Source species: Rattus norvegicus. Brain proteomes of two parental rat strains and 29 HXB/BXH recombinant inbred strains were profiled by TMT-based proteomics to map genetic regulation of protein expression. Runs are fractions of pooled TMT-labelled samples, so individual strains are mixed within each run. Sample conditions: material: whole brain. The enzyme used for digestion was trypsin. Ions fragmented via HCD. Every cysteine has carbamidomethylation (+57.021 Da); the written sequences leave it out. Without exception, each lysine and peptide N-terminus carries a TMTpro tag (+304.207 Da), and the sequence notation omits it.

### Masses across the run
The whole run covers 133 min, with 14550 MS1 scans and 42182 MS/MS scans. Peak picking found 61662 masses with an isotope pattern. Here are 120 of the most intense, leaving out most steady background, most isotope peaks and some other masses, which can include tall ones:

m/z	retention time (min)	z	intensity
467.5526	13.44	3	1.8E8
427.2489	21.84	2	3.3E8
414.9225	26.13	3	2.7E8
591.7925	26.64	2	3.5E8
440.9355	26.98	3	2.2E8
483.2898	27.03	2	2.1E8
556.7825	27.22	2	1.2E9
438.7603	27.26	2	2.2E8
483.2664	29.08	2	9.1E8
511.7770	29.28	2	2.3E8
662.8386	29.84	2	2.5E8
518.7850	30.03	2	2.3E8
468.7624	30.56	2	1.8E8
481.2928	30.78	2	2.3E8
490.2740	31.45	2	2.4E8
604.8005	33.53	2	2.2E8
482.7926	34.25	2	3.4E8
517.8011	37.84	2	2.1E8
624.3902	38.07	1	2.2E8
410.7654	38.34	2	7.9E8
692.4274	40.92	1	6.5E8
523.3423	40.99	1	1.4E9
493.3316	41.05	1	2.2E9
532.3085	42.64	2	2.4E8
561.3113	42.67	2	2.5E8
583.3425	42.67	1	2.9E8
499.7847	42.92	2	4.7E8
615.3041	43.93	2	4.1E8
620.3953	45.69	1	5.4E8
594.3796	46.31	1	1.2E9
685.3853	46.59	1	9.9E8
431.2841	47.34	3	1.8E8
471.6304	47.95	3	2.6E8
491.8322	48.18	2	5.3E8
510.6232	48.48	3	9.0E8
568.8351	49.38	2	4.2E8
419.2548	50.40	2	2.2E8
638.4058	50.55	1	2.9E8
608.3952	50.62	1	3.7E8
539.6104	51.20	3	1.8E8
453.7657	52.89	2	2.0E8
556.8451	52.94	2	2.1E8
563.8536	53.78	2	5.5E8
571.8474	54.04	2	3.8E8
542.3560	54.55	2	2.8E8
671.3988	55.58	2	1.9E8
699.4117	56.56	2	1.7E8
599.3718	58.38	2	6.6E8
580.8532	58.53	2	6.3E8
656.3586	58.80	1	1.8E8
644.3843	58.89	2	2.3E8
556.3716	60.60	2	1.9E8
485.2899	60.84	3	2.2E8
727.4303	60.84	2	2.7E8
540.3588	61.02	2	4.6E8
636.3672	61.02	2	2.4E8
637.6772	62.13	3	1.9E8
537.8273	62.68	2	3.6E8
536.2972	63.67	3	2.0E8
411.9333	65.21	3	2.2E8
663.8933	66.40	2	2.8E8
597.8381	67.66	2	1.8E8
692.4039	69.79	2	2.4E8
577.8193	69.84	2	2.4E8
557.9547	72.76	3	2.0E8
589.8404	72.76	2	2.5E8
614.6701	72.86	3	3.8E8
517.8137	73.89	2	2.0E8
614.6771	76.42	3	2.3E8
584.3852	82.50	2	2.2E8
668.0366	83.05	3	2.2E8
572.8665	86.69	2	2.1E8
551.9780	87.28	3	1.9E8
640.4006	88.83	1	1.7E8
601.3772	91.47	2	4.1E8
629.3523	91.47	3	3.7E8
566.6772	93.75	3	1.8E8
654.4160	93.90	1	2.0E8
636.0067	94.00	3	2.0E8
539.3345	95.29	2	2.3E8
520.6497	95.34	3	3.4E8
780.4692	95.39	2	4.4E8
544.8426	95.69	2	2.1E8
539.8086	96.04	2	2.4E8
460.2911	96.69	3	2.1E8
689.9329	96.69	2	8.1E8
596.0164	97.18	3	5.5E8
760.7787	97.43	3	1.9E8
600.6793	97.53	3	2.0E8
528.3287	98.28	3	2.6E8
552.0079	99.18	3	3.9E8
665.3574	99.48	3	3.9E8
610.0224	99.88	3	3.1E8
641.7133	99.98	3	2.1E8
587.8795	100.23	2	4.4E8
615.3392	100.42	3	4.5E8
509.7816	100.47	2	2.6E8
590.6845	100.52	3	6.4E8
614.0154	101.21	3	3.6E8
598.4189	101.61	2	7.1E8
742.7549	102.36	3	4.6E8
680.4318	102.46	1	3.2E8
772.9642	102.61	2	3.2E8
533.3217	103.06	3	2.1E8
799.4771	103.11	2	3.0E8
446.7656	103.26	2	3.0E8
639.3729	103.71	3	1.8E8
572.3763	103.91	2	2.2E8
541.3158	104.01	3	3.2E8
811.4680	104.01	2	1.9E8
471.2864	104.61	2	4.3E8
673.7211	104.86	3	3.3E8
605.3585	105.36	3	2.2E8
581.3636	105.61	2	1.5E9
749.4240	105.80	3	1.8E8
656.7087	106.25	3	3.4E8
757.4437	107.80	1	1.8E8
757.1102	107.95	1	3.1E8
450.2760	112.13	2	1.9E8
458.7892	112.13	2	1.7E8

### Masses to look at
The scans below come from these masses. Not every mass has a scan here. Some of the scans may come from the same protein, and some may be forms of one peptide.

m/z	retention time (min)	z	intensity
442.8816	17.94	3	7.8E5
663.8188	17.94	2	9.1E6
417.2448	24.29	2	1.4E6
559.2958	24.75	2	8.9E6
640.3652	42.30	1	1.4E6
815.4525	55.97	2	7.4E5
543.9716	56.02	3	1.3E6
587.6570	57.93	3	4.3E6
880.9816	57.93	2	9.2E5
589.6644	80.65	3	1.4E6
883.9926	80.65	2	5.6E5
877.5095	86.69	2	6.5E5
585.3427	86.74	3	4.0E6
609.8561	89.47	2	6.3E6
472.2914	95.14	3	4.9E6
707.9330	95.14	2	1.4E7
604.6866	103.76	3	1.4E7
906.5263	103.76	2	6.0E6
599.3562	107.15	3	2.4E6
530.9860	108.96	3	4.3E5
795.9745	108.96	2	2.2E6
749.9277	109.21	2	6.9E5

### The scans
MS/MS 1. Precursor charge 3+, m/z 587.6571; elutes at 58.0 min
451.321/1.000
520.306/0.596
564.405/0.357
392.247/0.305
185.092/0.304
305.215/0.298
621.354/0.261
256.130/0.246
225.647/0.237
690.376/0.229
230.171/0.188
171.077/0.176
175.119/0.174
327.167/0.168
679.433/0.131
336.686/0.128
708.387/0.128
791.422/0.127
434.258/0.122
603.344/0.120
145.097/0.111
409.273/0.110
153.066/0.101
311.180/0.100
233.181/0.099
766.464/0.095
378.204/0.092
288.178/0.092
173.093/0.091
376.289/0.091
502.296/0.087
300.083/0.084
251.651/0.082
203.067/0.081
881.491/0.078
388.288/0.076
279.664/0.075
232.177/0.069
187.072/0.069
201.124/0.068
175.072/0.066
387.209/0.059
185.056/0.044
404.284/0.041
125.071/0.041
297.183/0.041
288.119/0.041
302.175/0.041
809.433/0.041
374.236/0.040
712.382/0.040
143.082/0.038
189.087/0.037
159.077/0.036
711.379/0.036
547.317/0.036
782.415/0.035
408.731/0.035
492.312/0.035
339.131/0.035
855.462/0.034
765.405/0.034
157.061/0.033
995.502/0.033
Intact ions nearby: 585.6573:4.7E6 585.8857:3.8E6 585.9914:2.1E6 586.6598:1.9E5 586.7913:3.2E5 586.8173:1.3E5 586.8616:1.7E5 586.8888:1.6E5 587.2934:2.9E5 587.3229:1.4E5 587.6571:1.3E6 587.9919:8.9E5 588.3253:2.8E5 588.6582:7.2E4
Likeliest peptide: SQTSTADSDLK
Confidence: 0.99
Close rivals: none found
Protein: MAP/microtubule affinity-regulating kinase 3 (Mark3, Q8VHF0)
Explained peaks: 145.097: internal-TA-28, 159.077: internal-AD-28, 171.077: internal-TS-18, 173.093: internal-TA, 175.072: internal-DS-28, 185.056: internal-DS-18, 187.072: internal-AD, 189.087: internal-TS, 203.067: internal-DS, 288.119: internal-TAD, 305.215: tag ion, 392.247: b1, 451.321: y1, 492.312: a2, 502.296: b2-18, 520.306: b2, 564.405: y2, 603.344: b3-18, 621.354: b3, 679.433: y3, 690.376: b4-18, 708.387: b4, 766.464: y4, 791.422: b5-18, 809.433: b5, 881.491: y5, 995.502: b7

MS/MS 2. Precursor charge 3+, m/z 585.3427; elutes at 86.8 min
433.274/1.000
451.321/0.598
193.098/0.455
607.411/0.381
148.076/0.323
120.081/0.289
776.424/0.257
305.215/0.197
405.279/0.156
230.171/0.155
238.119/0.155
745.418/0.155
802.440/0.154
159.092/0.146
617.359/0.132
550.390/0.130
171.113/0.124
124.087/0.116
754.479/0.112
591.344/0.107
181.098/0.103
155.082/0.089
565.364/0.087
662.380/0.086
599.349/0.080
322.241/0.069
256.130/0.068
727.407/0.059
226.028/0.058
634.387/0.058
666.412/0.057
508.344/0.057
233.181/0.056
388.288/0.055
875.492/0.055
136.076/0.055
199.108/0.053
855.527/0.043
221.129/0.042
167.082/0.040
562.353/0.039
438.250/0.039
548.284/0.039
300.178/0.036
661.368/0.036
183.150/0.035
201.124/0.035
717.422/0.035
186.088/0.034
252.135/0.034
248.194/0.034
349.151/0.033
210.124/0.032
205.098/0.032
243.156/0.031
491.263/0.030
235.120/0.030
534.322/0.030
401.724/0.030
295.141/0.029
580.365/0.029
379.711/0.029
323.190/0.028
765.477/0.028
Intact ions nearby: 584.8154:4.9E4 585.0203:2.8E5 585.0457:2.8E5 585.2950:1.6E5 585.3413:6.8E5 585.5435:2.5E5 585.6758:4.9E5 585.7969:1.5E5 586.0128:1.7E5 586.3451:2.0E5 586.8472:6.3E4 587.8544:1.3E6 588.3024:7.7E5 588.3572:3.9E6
Likeliest peptide: QPSQGPTFGVK
Confidence: 0.99
Close rivals: none found
Protein: Monofunctional C1-tetrahydrofolate synthase, mitochondrial (Mthfd1l, B2GUZ3)
Explained peaks: 120.081: immonium F, 155.082: internal-GP, 171.113: internal-PT-28, 181.098: internal-PT-18, 186.088: internal-QG, 199.108: internal-PT, 205.098: internal-FG, 238.119: internal-GPT-18, 256.130: internal-GPT, 305.215: tag ion, 405.279: a1, 433.274: b1, 451.321: y1, 550.390: y2, 599.349: b3-18, 607.411: y3, 617.359: b3, 717.422: a4, 727.407: b4-18, 745.418: b4, 754.479: y4, 802.440: b5, 855.527: y5

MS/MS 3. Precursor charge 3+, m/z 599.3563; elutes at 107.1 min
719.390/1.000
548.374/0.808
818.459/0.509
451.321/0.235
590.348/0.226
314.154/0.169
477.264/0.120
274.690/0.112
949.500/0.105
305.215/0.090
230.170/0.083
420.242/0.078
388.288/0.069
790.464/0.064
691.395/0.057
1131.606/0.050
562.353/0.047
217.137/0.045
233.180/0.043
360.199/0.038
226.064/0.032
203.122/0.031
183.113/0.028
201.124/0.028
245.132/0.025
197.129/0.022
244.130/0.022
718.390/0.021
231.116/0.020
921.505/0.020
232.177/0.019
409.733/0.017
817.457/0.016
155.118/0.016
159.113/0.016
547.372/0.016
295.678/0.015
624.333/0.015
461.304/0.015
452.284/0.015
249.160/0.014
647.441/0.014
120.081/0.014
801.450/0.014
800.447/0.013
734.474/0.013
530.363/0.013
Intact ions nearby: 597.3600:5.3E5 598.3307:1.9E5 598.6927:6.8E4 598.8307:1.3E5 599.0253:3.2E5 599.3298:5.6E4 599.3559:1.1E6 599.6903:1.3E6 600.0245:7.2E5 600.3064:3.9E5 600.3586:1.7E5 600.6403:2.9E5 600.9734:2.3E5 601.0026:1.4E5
Likeliest peptide: DGLEVMLSVPK
Confidence: 0.99
Close rivals: none found
Protein: Triple functional domain protein (Trio, F1M0Z1) (or a close relative)
Explained peaks: 183.113: internal-LS-18, 197.129: internal-VP, 201.124: internal-LS, 203.122: internal-VM-28, 217.137: internal-ML-28, 231.116: internal-VM, 245.132: internal-ML, 274.690: y2^2, 305.215: tag ion, 420.242: b1, 451.321: y1, 477.264: b2, 530.363: y2-18, 548.374: y2, 562.353: a3, 590.348: b3, 647.441: y3, 691.395: a4, 719.390: b4, 734.474: y4, 790.464: a5, 800.447: b5-18, 801.450: b5-18 isotope, 818.459: b5, 921.505: a6, 949.500: b6, 1131.606: b8-18

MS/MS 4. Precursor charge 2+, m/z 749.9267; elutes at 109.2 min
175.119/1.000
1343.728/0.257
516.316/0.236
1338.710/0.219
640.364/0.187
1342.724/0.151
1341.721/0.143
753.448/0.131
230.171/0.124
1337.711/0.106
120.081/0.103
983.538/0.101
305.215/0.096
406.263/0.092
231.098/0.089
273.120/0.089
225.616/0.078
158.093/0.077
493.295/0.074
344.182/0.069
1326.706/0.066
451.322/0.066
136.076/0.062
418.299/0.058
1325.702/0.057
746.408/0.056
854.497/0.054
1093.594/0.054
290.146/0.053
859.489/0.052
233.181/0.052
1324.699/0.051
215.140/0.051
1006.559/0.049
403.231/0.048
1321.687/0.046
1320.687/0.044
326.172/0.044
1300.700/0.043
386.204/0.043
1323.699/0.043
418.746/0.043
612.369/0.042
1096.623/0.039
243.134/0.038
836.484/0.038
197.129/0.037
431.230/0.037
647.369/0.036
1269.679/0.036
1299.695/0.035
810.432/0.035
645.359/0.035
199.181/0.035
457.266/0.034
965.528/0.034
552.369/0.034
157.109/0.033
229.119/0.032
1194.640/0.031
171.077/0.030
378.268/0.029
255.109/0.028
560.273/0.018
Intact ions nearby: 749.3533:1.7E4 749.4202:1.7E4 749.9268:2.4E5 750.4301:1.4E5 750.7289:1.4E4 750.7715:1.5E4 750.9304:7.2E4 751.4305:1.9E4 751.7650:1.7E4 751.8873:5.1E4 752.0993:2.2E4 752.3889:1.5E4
Likeliest peptide: TSFLTELIDR
Confidence: 0.99
Close rivals: none found
Protein: non-specific serine/threonine protein kinase (Stk25, A0A8I5ZQ80)
Explained peaks: 120.081: immonium F, 157.109: y1-18, 158.093: y1-17, 175.119: y1, 197.129: internal-LT-18, 215.140: internal-LT, 229.119: internal-ID, 231.098: internal-TE, 243.134: internal-EL, 273.120: y2-17, 290.146: y2, 305.215: tag ion, 326.172: internal-LTE-18, 344.182: internal-LTE, 378.268: a1, 386.204: y3-17, 403.231: y3, 406.263: b1, 457.266: internal-LTEL, 493.295: b2, 516.316: y4, 612.369: a3, 640.364: b3, 645.359: y5, 746.408: y6, 753.448: b4, 836.484: b5-18, 854.497: b5, 859.489: y7, 965.528: b6-18, 983.538: b6, 1006.559: y8, 1093.594: y9, 1096.623: b7

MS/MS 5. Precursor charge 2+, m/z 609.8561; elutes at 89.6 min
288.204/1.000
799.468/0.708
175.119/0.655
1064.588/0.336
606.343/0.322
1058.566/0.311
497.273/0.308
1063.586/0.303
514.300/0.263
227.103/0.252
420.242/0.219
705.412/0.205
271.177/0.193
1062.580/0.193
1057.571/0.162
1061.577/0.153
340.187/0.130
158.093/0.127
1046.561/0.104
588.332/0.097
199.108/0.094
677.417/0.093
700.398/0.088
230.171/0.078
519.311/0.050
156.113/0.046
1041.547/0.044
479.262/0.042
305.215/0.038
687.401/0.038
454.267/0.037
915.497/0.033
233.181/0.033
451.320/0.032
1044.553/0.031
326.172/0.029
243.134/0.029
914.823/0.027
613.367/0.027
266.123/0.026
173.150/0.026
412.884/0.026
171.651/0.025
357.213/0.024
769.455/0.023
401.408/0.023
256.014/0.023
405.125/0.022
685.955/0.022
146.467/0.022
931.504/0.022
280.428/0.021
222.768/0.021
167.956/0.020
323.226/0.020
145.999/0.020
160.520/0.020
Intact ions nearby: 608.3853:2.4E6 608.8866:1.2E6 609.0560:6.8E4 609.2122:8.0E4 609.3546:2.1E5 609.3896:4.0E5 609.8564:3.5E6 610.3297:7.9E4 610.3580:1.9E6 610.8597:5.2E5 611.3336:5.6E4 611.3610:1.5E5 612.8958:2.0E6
Likeliest peptide: DVSVPELR
Confidence: 0.99
Close rivals: none found
Protein: NADPH:adrenodoxin oxidoreductase, mitochondrial (Fdxr, P56522)
Explained peaks: 158.093: y1-17, 175.119: y1, 199.108: internal-PE-28, 227.103: internal-PE, 243.134: internal-EL, 271.177: y2-17, 288.204: y2, 305.215: tag ion, 326.172: internal-VPE, 340.187: internal-PEL, 420.242: b1, 497.273: y4-17, 514.300: y4, 519.311: b2, 588.332: b3-18, 606.343: b3, 613.367: y5, 677.417: a4, 687.401: b4-18, 700.398: y6, 705.412: b4, 799.468: y7, 931.504: b6

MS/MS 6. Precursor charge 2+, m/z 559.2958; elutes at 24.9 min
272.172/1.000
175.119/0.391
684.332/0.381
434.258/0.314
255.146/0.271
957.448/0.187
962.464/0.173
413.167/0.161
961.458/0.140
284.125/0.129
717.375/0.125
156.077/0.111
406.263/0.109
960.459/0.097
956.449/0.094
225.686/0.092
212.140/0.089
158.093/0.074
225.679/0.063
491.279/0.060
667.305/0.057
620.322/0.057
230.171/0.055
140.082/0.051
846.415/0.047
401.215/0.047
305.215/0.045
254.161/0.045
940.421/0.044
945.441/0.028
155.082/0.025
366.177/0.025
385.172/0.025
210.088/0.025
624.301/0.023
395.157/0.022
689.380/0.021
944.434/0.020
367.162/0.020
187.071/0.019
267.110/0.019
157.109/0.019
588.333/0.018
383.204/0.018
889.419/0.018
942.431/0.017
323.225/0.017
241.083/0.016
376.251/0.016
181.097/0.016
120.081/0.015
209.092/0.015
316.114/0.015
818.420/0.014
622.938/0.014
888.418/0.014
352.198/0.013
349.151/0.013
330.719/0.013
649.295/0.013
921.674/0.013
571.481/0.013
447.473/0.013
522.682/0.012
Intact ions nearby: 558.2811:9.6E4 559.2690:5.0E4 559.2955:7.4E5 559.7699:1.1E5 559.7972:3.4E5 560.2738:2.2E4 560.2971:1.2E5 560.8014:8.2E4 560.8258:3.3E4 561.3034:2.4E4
Likeliest peptide: ADEPEPR
Confidence: 0.70
Close rivals: none found
Protein: Signal peptide, CUB domain and EGF like domain containing 3 (Scube3, A0A8I6A3P6), if the peptide is right
Explained peaks: 157.109: y1-18, 158.093: y1-17, 175.119: y1, 254.161: y2-18, 255.146: y2-17, 272.172: y2, 305.215: tag ion, 376.251: b1, 383.204: y3-18, 401.215: y3, 491.279: b2, 620.322: b3, 689.380: a4, 717.375: b4, 818.420: a5, 846.415: b5

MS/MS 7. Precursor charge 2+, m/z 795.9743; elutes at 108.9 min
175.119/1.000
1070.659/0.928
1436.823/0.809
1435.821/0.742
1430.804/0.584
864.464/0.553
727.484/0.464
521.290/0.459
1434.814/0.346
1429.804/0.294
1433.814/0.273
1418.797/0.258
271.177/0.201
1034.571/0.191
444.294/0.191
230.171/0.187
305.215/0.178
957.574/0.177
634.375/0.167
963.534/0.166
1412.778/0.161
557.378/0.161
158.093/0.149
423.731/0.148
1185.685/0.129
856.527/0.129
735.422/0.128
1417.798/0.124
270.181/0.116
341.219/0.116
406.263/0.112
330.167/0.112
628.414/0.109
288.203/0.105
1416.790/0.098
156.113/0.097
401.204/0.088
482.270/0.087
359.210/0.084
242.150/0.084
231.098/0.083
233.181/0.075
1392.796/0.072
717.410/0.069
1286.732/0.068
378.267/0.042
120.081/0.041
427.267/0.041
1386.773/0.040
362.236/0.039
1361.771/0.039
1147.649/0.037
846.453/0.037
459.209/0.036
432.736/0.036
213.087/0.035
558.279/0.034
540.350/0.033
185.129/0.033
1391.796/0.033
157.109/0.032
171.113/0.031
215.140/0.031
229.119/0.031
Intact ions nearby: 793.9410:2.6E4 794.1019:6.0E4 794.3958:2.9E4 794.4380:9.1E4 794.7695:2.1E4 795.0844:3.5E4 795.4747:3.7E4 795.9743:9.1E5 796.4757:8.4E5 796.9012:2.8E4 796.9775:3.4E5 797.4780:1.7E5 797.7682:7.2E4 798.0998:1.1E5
Likeliest peptide: TDITEVALGVLR
Confidence: 0.99
Close rivals: none found
Protein: NADPH:adrenodoxin oxidoreductase, mitochondrial (Fdxr, P56522)
Explained peaks: 157.109: y1-18, 158.093: y1-17, 171.113: internal-VA, 175.119: y1, 185.129: internal-AL, 213.087: internal-TE-18, 215.140: internal-IT, 229.119: internal-DI, 231.098: internal-TE, 242.150: internal-ALG, 270.181: internal-LGV, 271.177: y2-17, 288.203: y2, 305.215: tag ion, 330.167: internal-DIT, 341.219: internal-VALG, 378.267: a1, 401.204: internal-TEVA, 406.263: b1, 427.267: y4-17, 444.294: y4, 459.209: internal-DITE, 521.290: b2, 540.350: y5-17, 557.378: y5, 628.414: y6, 634.375: b3, 717.410: b4-18, 727.484: y7, 735.422: b4, 846.453: b5-18, 856.527: y8, 864.464: b5, 957.574: y9, 963.534: b6, 1034.571: b7, 1070.659: y10, 1147.649: b8, 1185.685: y11

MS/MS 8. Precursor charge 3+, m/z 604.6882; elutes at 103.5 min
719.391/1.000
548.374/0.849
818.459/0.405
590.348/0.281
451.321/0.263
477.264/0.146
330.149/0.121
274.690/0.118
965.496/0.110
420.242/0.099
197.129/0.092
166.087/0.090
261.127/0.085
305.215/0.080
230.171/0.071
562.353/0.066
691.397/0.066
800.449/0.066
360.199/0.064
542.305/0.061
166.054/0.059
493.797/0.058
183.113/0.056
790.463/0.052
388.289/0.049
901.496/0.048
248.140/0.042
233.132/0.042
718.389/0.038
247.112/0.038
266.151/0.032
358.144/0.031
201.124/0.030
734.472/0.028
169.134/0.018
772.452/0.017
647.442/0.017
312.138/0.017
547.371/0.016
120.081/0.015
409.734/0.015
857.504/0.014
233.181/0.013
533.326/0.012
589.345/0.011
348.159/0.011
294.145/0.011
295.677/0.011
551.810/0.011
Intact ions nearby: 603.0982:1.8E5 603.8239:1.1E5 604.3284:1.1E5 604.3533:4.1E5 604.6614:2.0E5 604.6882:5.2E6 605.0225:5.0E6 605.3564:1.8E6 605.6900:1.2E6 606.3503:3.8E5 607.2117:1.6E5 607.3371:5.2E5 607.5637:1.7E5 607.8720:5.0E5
Compared with scan 3, the neutral mass is about 16.00 Da heavier. Shared peaks include scan 3's b3, b4, b5, y1, y2, y2^2, y3 and y4. Shifted by that mass: scan 3's b6 to 965.496.
Likeliest peptide: DGLEVM(ox)LSVPK
Confidence: 0.99
Close rivals: none found
Protein: Triple functional domain protein (Trio, F1M0Z1) (or a close relative)
Explained peaks: 169.134: internal-VP-28, 183.113: internal-LS-18, 197.129: internal-VP, 201.124: internal-LS, 233.132: internal-M(ox)L-28, 247.112: internal-VM(ox), 261.127: internal-M(ox)L, 274.690: y2^2, 305.215: tag ion, 330.149: internal-M(ox)LS-18, 348.159: internal-M(ox)LS, 360.199: internal-VM(ox)L, 420.242: b1, 451.321: y1, 477.264: b2, 548.374: y2, 562.353: a3, 590.348: b3, 647.442: y3, 691.397: a4, 719.391: b4, 734.472: y4, 790.463: a5, 800.449: b5-18, 818.459: b5, 901.496: b6-64, 965.496: b6

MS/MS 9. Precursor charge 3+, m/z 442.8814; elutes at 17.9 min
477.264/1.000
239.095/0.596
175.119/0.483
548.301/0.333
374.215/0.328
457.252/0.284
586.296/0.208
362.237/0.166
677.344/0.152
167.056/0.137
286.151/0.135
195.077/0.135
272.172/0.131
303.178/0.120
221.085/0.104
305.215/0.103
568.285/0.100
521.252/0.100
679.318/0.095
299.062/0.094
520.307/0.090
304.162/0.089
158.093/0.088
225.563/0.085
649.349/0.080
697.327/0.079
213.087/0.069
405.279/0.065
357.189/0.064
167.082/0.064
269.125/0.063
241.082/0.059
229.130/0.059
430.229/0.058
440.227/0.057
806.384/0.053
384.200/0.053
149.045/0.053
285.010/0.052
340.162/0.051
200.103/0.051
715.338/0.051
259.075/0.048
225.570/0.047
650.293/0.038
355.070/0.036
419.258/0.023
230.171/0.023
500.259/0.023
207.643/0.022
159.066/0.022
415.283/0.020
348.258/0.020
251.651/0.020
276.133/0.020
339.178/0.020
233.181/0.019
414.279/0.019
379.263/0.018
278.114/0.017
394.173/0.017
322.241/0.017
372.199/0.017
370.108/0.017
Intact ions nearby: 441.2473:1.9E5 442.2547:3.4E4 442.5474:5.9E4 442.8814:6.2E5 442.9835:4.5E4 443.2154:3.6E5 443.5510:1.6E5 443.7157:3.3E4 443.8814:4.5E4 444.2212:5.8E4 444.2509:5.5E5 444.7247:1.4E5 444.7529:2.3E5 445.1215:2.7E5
Likeliest peptide: GDAEEM(ox)AQR
Confidence: 0.99
Close rivals: none found
Protein: Erythrocyte membrane protein band 4.1-like 2 (Epb41l2, A0A0G2K162)
Explained peaks: 158.093: y1-17, 175.119: y1, 200.103: internal-AQ, 286.151: y2-17, 303.178: y2, 305.215: tag ion, 357.189: y3-17, 362.237: b1, 374.215: y3, 457.252: y4-64, 477.264: b2, 520.307: a3, 521.252: y4, 548.301: b3, 586.296: y5-64, 649.349: a4, 650.293: y5, 677.344: b4, 715.338: y6-64, 806.384: b5

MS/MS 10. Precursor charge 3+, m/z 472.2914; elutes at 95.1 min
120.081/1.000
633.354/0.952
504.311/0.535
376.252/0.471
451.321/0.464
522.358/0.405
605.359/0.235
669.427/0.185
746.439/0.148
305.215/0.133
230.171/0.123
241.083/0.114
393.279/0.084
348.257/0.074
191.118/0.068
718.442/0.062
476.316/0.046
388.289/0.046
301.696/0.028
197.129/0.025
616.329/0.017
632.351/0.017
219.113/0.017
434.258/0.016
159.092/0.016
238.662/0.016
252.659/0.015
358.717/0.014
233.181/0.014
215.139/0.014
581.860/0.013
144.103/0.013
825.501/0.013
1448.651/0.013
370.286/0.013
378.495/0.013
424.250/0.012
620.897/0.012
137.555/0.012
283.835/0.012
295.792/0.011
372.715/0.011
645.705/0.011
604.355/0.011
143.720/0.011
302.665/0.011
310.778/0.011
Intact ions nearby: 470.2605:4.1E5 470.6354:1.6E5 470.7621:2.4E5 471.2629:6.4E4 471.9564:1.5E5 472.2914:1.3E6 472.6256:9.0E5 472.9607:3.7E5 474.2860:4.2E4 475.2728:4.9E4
Likeliest peptide: AQEIFAK
Confidence: 0.98
Close rivals: none found
Protein: Voltage-dependent calcium channel subunit alpha-2/delta-1 (Cacna2d1, P54290)
Explained peaks: 120.081: immonium F, 191.118: internal-FA-28, 219.113: internal-FA, 305.215: tag ion, 348.257: a1, 376.252: b1, 451.321: y1, 476.316: a2, 504.311: b2, 522.358: y2, 605.359: a3, 616.329: b3-17, 633.354: b3, 669.427: y3, 718.442: a4, 746.439: b4

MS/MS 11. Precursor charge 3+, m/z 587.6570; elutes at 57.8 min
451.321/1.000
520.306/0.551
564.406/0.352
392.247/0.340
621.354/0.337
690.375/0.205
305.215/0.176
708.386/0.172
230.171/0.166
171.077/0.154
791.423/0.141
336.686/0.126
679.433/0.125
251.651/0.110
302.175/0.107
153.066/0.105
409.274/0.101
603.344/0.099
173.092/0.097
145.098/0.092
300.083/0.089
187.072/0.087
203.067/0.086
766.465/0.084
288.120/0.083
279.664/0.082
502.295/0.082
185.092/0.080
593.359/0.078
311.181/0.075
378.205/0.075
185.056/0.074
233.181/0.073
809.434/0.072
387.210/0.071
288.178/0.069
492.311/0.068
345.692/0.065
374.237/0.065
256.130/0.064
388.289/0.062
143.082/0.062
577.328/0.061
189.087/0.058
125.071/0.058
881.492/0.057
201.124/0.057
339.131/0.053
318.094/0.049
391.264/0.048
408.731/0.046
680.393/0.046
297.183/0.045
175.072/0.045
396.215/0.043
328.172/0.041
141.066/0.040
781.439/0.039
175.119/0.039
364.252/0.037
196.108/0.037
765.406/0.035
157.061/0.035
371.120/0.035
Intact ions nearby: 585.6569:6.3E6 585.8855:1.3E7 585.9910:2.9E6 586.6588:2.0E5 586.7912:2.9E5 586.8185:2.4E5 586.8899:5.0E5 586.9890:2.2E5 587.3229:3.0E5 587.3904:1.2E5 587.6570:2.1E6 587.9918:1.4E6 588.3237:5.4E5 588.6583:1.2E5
Same precursor as scan 1 and at about the same time. Shared peaks include that scan's b3, b4, b5, y1, y2, y3, y4 and y5.
Likeliest peptide: SQTSTADSDLK
Confidence: 0.99
Close rivals: none found
Protein: MAP/microtubule affinity-regulating kinase 3 (Mark3, Q8VHF0)
Explained peaks: 145.098: internal-TA-28, 171.077: internal-TS-18, 173.092: internal-TA, 175.072: internal-DS-28, 185.056: internal-DS-18, 187.072: internal-AD, 189.087: internal-TS, 203.067: internal-DS, 288.120: internal-TAD, 300.083: internal-DSD-18, 305.215: tag ion, 318.094: internal-DSD, 364.252: a1, 392.247: b1, 451.321: y1, 492.311: a2, 502.295: b2-18, 520.306: b2, 564.406: y2, 593.359: a3, 603.344: b3-18, 621.354: b3, 679.433: y3, 680.393: a4, 690.375: b4-18, 708.386: b4, 766.465: y4, 781.439: a5, 791.423: b5-18, 809.434: b5, 881.492: y5

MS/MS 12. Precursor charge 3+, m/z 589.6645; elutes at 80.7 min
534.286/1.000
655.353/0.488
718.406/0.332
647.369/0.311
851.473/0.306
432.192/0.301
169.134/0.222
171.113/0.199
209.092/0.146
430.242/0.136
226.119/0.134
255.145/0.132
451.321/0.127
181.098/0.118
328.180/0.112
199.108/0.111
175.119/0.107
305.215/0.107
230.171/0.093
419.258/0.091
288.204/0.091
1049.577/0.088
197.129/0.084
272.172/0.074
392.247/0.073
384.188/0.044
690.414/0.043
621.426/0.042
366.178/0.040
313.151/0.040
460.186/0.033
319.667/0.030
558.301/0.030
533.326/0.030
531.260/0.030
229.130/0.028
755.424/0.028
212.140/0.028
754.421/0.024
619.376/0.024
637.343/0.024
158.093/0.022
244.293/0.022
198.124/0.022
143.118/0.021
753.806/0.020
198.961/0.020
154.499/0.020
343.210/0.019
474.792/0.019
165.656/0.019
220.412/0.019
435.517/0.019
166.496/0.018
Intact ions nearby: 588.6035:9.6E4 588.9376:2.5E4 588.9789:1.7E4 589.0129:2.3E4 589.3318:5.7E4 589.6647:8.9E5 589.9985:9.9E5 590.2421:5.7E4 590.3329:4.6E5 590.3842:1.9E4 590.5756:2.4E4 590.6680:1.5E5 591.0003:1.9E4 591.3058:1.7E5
Likeliest peptide: NDLAPTPVPQSAPR
Confidence: 0.99
Close rivals: none found
Protein: Eukaryotic translation initiation factor 2A (Eif2a, A0A8I6GH40)
Explained peaks: 158.093: y1-17, 169.134: internal-PV-28, 171.113: internal-PT-28, 175.119: y1, 181.098: internal-PT-18, 197.129: internal-PV, 198.124: internal-PQ-28, 199.108: internal-PT, 226.119: internal-PQ, 255.145: y2-17, 272.172: y2, 305.215: tag ion, 313.151: internal-PQS, 319.667: y6-17^2, 328.180: y6^2, 343.210: y3, 384.188: internal-PQSA, 419.258: b1, 430.242: y4, 534.286: b2, 558.301: y5, 619.376: a3, 637.343: y6-18, 647.369: b3, 655.353: y6, 690.414: a4, 718.406: b4, 754.421: y7, 851.473: y8, 1049.577: y10

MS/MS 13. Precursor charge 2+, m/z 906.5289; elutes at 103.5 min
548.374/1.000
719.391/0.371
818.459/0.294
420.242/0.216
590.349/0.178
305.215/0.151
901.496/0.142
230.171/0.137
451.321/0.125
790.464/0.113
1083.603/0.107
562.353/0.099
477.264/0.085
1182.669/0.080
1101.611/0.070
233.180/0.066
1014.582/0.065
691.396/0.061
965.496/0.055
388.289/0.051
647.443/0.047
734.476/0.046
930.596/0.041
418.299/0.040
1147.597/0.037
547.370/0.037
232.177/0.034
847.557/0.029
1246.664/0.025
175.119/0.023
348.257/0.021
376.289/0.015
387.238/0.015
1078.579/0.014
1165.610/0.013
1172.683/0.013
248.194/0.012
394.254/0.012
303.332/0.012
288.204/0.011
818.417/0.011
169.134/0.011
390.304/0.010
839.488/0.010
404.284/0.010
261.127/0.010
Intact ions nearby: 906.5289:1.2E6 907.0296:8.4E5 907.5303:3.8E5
Same neutral mass as scan 8, at another charge and at about the same time. Shared peaks include that scan's b3, b4, b5, b6, y1, y2, y3 and y4.
Likeliest peptide: DGLEVM(ox)LSVPK
Confidence: 0.99
Close rivals: none found
Protein: Triple functional domain protein (Trio, F1M0Z1) (or a close relative)
Explained peaks: 261.127: internal-M(ox)L, 305.215: tag ion, 420.242: b1, 451.321: y1, 477.264: b2, 548.374: y2, 562.353: a3, 590.349: b3, 647.443: y3, 691.396: a4, 719.391: b4, 734.476: y4, 790.464: a5, 818.459: b5, 847.557: y5, 901.496: b6-64, 930.596: y6-64, 965.496: b6, 1014.582: b7-64, 1078.579: b7, 1101.611: b8-64, 1147.597: b8-18, 1165.610: b8, 1246.664: b9-18

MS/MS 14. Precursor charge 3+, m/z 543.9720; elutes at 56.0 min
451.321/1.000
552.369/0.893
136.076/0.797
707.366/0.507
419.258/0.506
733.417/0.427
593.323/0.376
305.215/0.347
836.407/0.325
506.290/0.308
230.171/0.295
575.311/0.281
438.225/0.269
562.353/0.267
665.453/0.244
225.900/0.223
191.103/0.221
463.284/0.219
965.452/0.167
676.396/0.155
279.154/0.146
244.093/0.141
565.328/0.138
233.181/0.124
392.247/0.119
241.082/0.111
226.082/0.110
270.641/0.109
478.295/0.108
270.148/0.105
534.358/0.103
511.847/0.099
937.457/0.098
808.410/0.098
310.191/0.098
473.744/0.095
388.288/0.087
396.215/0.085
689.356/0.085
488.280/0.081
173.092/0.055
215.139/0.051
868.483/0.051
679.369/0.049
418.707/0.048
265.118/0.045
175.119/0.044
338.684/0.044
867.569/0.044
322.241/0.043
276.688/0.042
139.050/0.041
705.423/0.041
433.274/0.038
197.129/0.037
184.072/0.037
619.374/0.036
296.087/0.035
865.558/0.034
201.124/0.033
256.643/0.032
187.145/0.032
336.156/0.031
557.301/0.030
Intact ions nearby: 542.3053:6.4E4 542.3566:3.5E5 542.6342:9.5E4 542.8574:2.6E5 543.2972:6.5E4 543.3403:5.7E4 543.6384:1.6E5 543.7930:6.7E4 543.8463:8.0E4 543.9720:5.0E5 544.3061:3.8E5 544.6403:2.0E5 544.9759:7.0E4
Likeliest peptide: NSSNEELTK
Confidence: 0.99
Close rivals: none found
Protein: F-BAR domain only protein 2 (Fcho2, D3ZYR1)
Explained peaks: 187.145: internal-LT-28, 197.129: internal-LT-18, 215.139: internal-LT, 226.082: internal-NE-18, 244.093: internal-NE, 276.688: y2^2, 305.215: tag ion, 419.258: b1, 451.321: y1, 478.295: a2, 488.280: b2-18, 506.290: b2, 534.358: y2-18, 552.369: y2, 565.328: a3, 575.311: b3-18, 593.323: b3, 665.453: y3, 679.369: a4, 689.356: b4-18, 707.366: b4, 808.410: a5, 836.407: b5, 937.457: a6, 965.452: b6

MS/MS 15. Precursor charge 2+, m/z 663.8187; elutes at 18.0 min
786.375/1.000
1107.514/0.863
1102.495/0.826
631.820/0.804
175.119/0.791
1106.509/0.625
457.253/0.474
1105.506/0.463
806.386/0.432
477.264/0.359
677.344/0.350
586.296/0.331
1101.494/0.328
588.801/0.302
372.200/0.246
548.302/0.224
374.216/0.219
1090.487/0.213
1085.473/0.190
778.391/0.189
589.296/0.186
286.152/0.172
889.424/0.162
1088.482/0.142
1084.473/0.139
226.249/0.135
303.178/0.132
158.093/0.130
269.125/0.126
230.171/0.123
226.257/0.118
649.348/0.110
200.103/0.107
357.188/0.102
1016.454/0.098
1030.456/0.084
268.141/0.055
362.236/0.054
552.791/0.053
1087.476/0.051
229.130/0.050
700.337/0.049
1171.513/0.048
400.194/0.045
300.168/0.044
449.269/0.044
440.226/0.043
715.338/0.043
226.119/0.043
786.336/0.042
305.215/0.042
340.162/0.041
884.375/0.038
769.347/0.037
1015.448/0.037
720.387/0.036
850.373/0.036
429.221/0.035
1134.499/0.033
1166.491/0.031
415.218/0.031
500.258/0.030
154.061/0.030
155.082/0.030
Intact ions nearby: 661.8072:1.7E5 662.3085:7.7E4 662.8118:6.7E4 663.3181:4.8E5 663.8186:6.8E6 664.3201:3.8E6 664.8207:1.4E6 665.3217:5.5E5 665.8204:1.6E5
The same neutral mass as scan 9, at another charge and at about the same time. The peaks in common include that scan's b1, b2, b3, b4, b5, y1, y2 and y3.
Likeliest peptide: GDAEEM(ox)AQR
Confidence: 0.99
Close rivals: none found
Protein: Erythrocyte membrane protein band 4.1-like 2 (Epb41l2, A0A0G2K162)
Explained peaks: 158.093: y1-17, 175.119: y1, 286.152: y2-17, 303.178: y2, 305.215: tag ion, 357.188: y3-17, 362.236: b1, 374.216: y3, 449.269: a2, 457.253: y4-64, 477.264: b2, 548.302: b3, 586.296: y5-64, 631.820: precursor-64^2, 649.348: a4, 677.344: b4, 715.338: y6-64, 778.391: a5, 786.375: y7-64, 806.386: b5, 850.373: y7, 889.424: b6-64, 1134.499: b8-18

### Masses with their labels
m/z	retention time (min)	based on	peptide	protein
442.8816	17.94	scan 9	GDAEEM(ox)AQR	Epb41l2
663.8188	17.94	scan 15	GDAEEM(ox)AQR	Epb41l2
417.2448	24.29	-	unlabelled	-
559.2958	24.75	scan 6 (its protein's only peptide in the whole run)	ADEPEPR (uncertain)	Scube3, if the peptide is right (rests on one peptide)
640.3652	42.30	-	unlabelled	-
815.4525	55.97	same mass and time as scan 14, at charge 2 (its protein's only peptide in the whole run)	NSSNEELTK	Fcho2 (rests on one peptide)
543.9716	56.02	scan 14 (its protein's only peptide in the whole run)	NSSNEELTK	Fcho2 (rests on one peptide)
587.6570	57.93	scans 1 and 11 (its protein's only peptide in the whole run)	SQTSTADSDLK	Mark3 (rests on one peptide)
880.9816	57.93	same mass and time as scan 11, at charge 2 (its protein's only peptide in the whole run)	SQTSTADSDLK	Mark3 (rests on one peptide)
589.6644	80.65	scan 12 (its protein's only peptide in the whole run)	NDLAPTPVPQSAPR	Eif2a (rests on one peptide)
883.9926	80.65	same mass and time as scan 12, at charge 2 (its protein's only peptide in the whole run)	NDLAPTPVPQSAPR	Eif2a (rests on one peptide)
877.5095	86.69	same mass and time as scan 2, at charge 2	QPSQGPTFGVK	Mthfd1l
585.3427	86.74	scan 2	QPSQGPTFGVK	Mthfd1l
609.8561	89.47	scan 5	DVSVPELR	Fdxr
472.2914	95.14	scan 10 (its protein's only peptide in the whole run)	AQEIFAK	Cacna2d1 (rests on one peptide)
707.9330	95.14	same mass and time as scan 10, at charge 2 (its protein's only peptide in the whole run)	AQEIFAK	Cacna2d1 (rests on one peptide)
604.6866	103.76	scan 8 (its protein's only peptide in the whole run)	DGLEVM(ox)LSVPK	Trio (or a close relative) (rests on one peptide)
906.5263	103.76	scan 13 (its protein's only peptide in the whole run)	DGLEVM(ox)LSVPK	Trio (or a close relative) (rests on one peptide)
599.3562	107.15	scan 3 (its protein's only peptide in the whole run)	DGLEVMLSVPK	Trio (or a close relative) (rests on one peptide)
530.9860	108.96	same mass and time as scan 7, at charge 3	TDITEVALGVLR	Fdxr
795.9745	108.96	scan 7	TDITEVALGVLR	Fdxr
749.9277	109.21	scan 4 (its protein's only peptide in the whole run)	TSFLTELIDR	Stk25 (rests on one peptide)

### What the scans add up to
- Scans 5 and 7: 2 peptides of NADPH:adrenodoxin oxidoreductase, mitochondrial (Fdxr, P56522). These scans cover residues 119-126 and 208-219 of its 494 residues.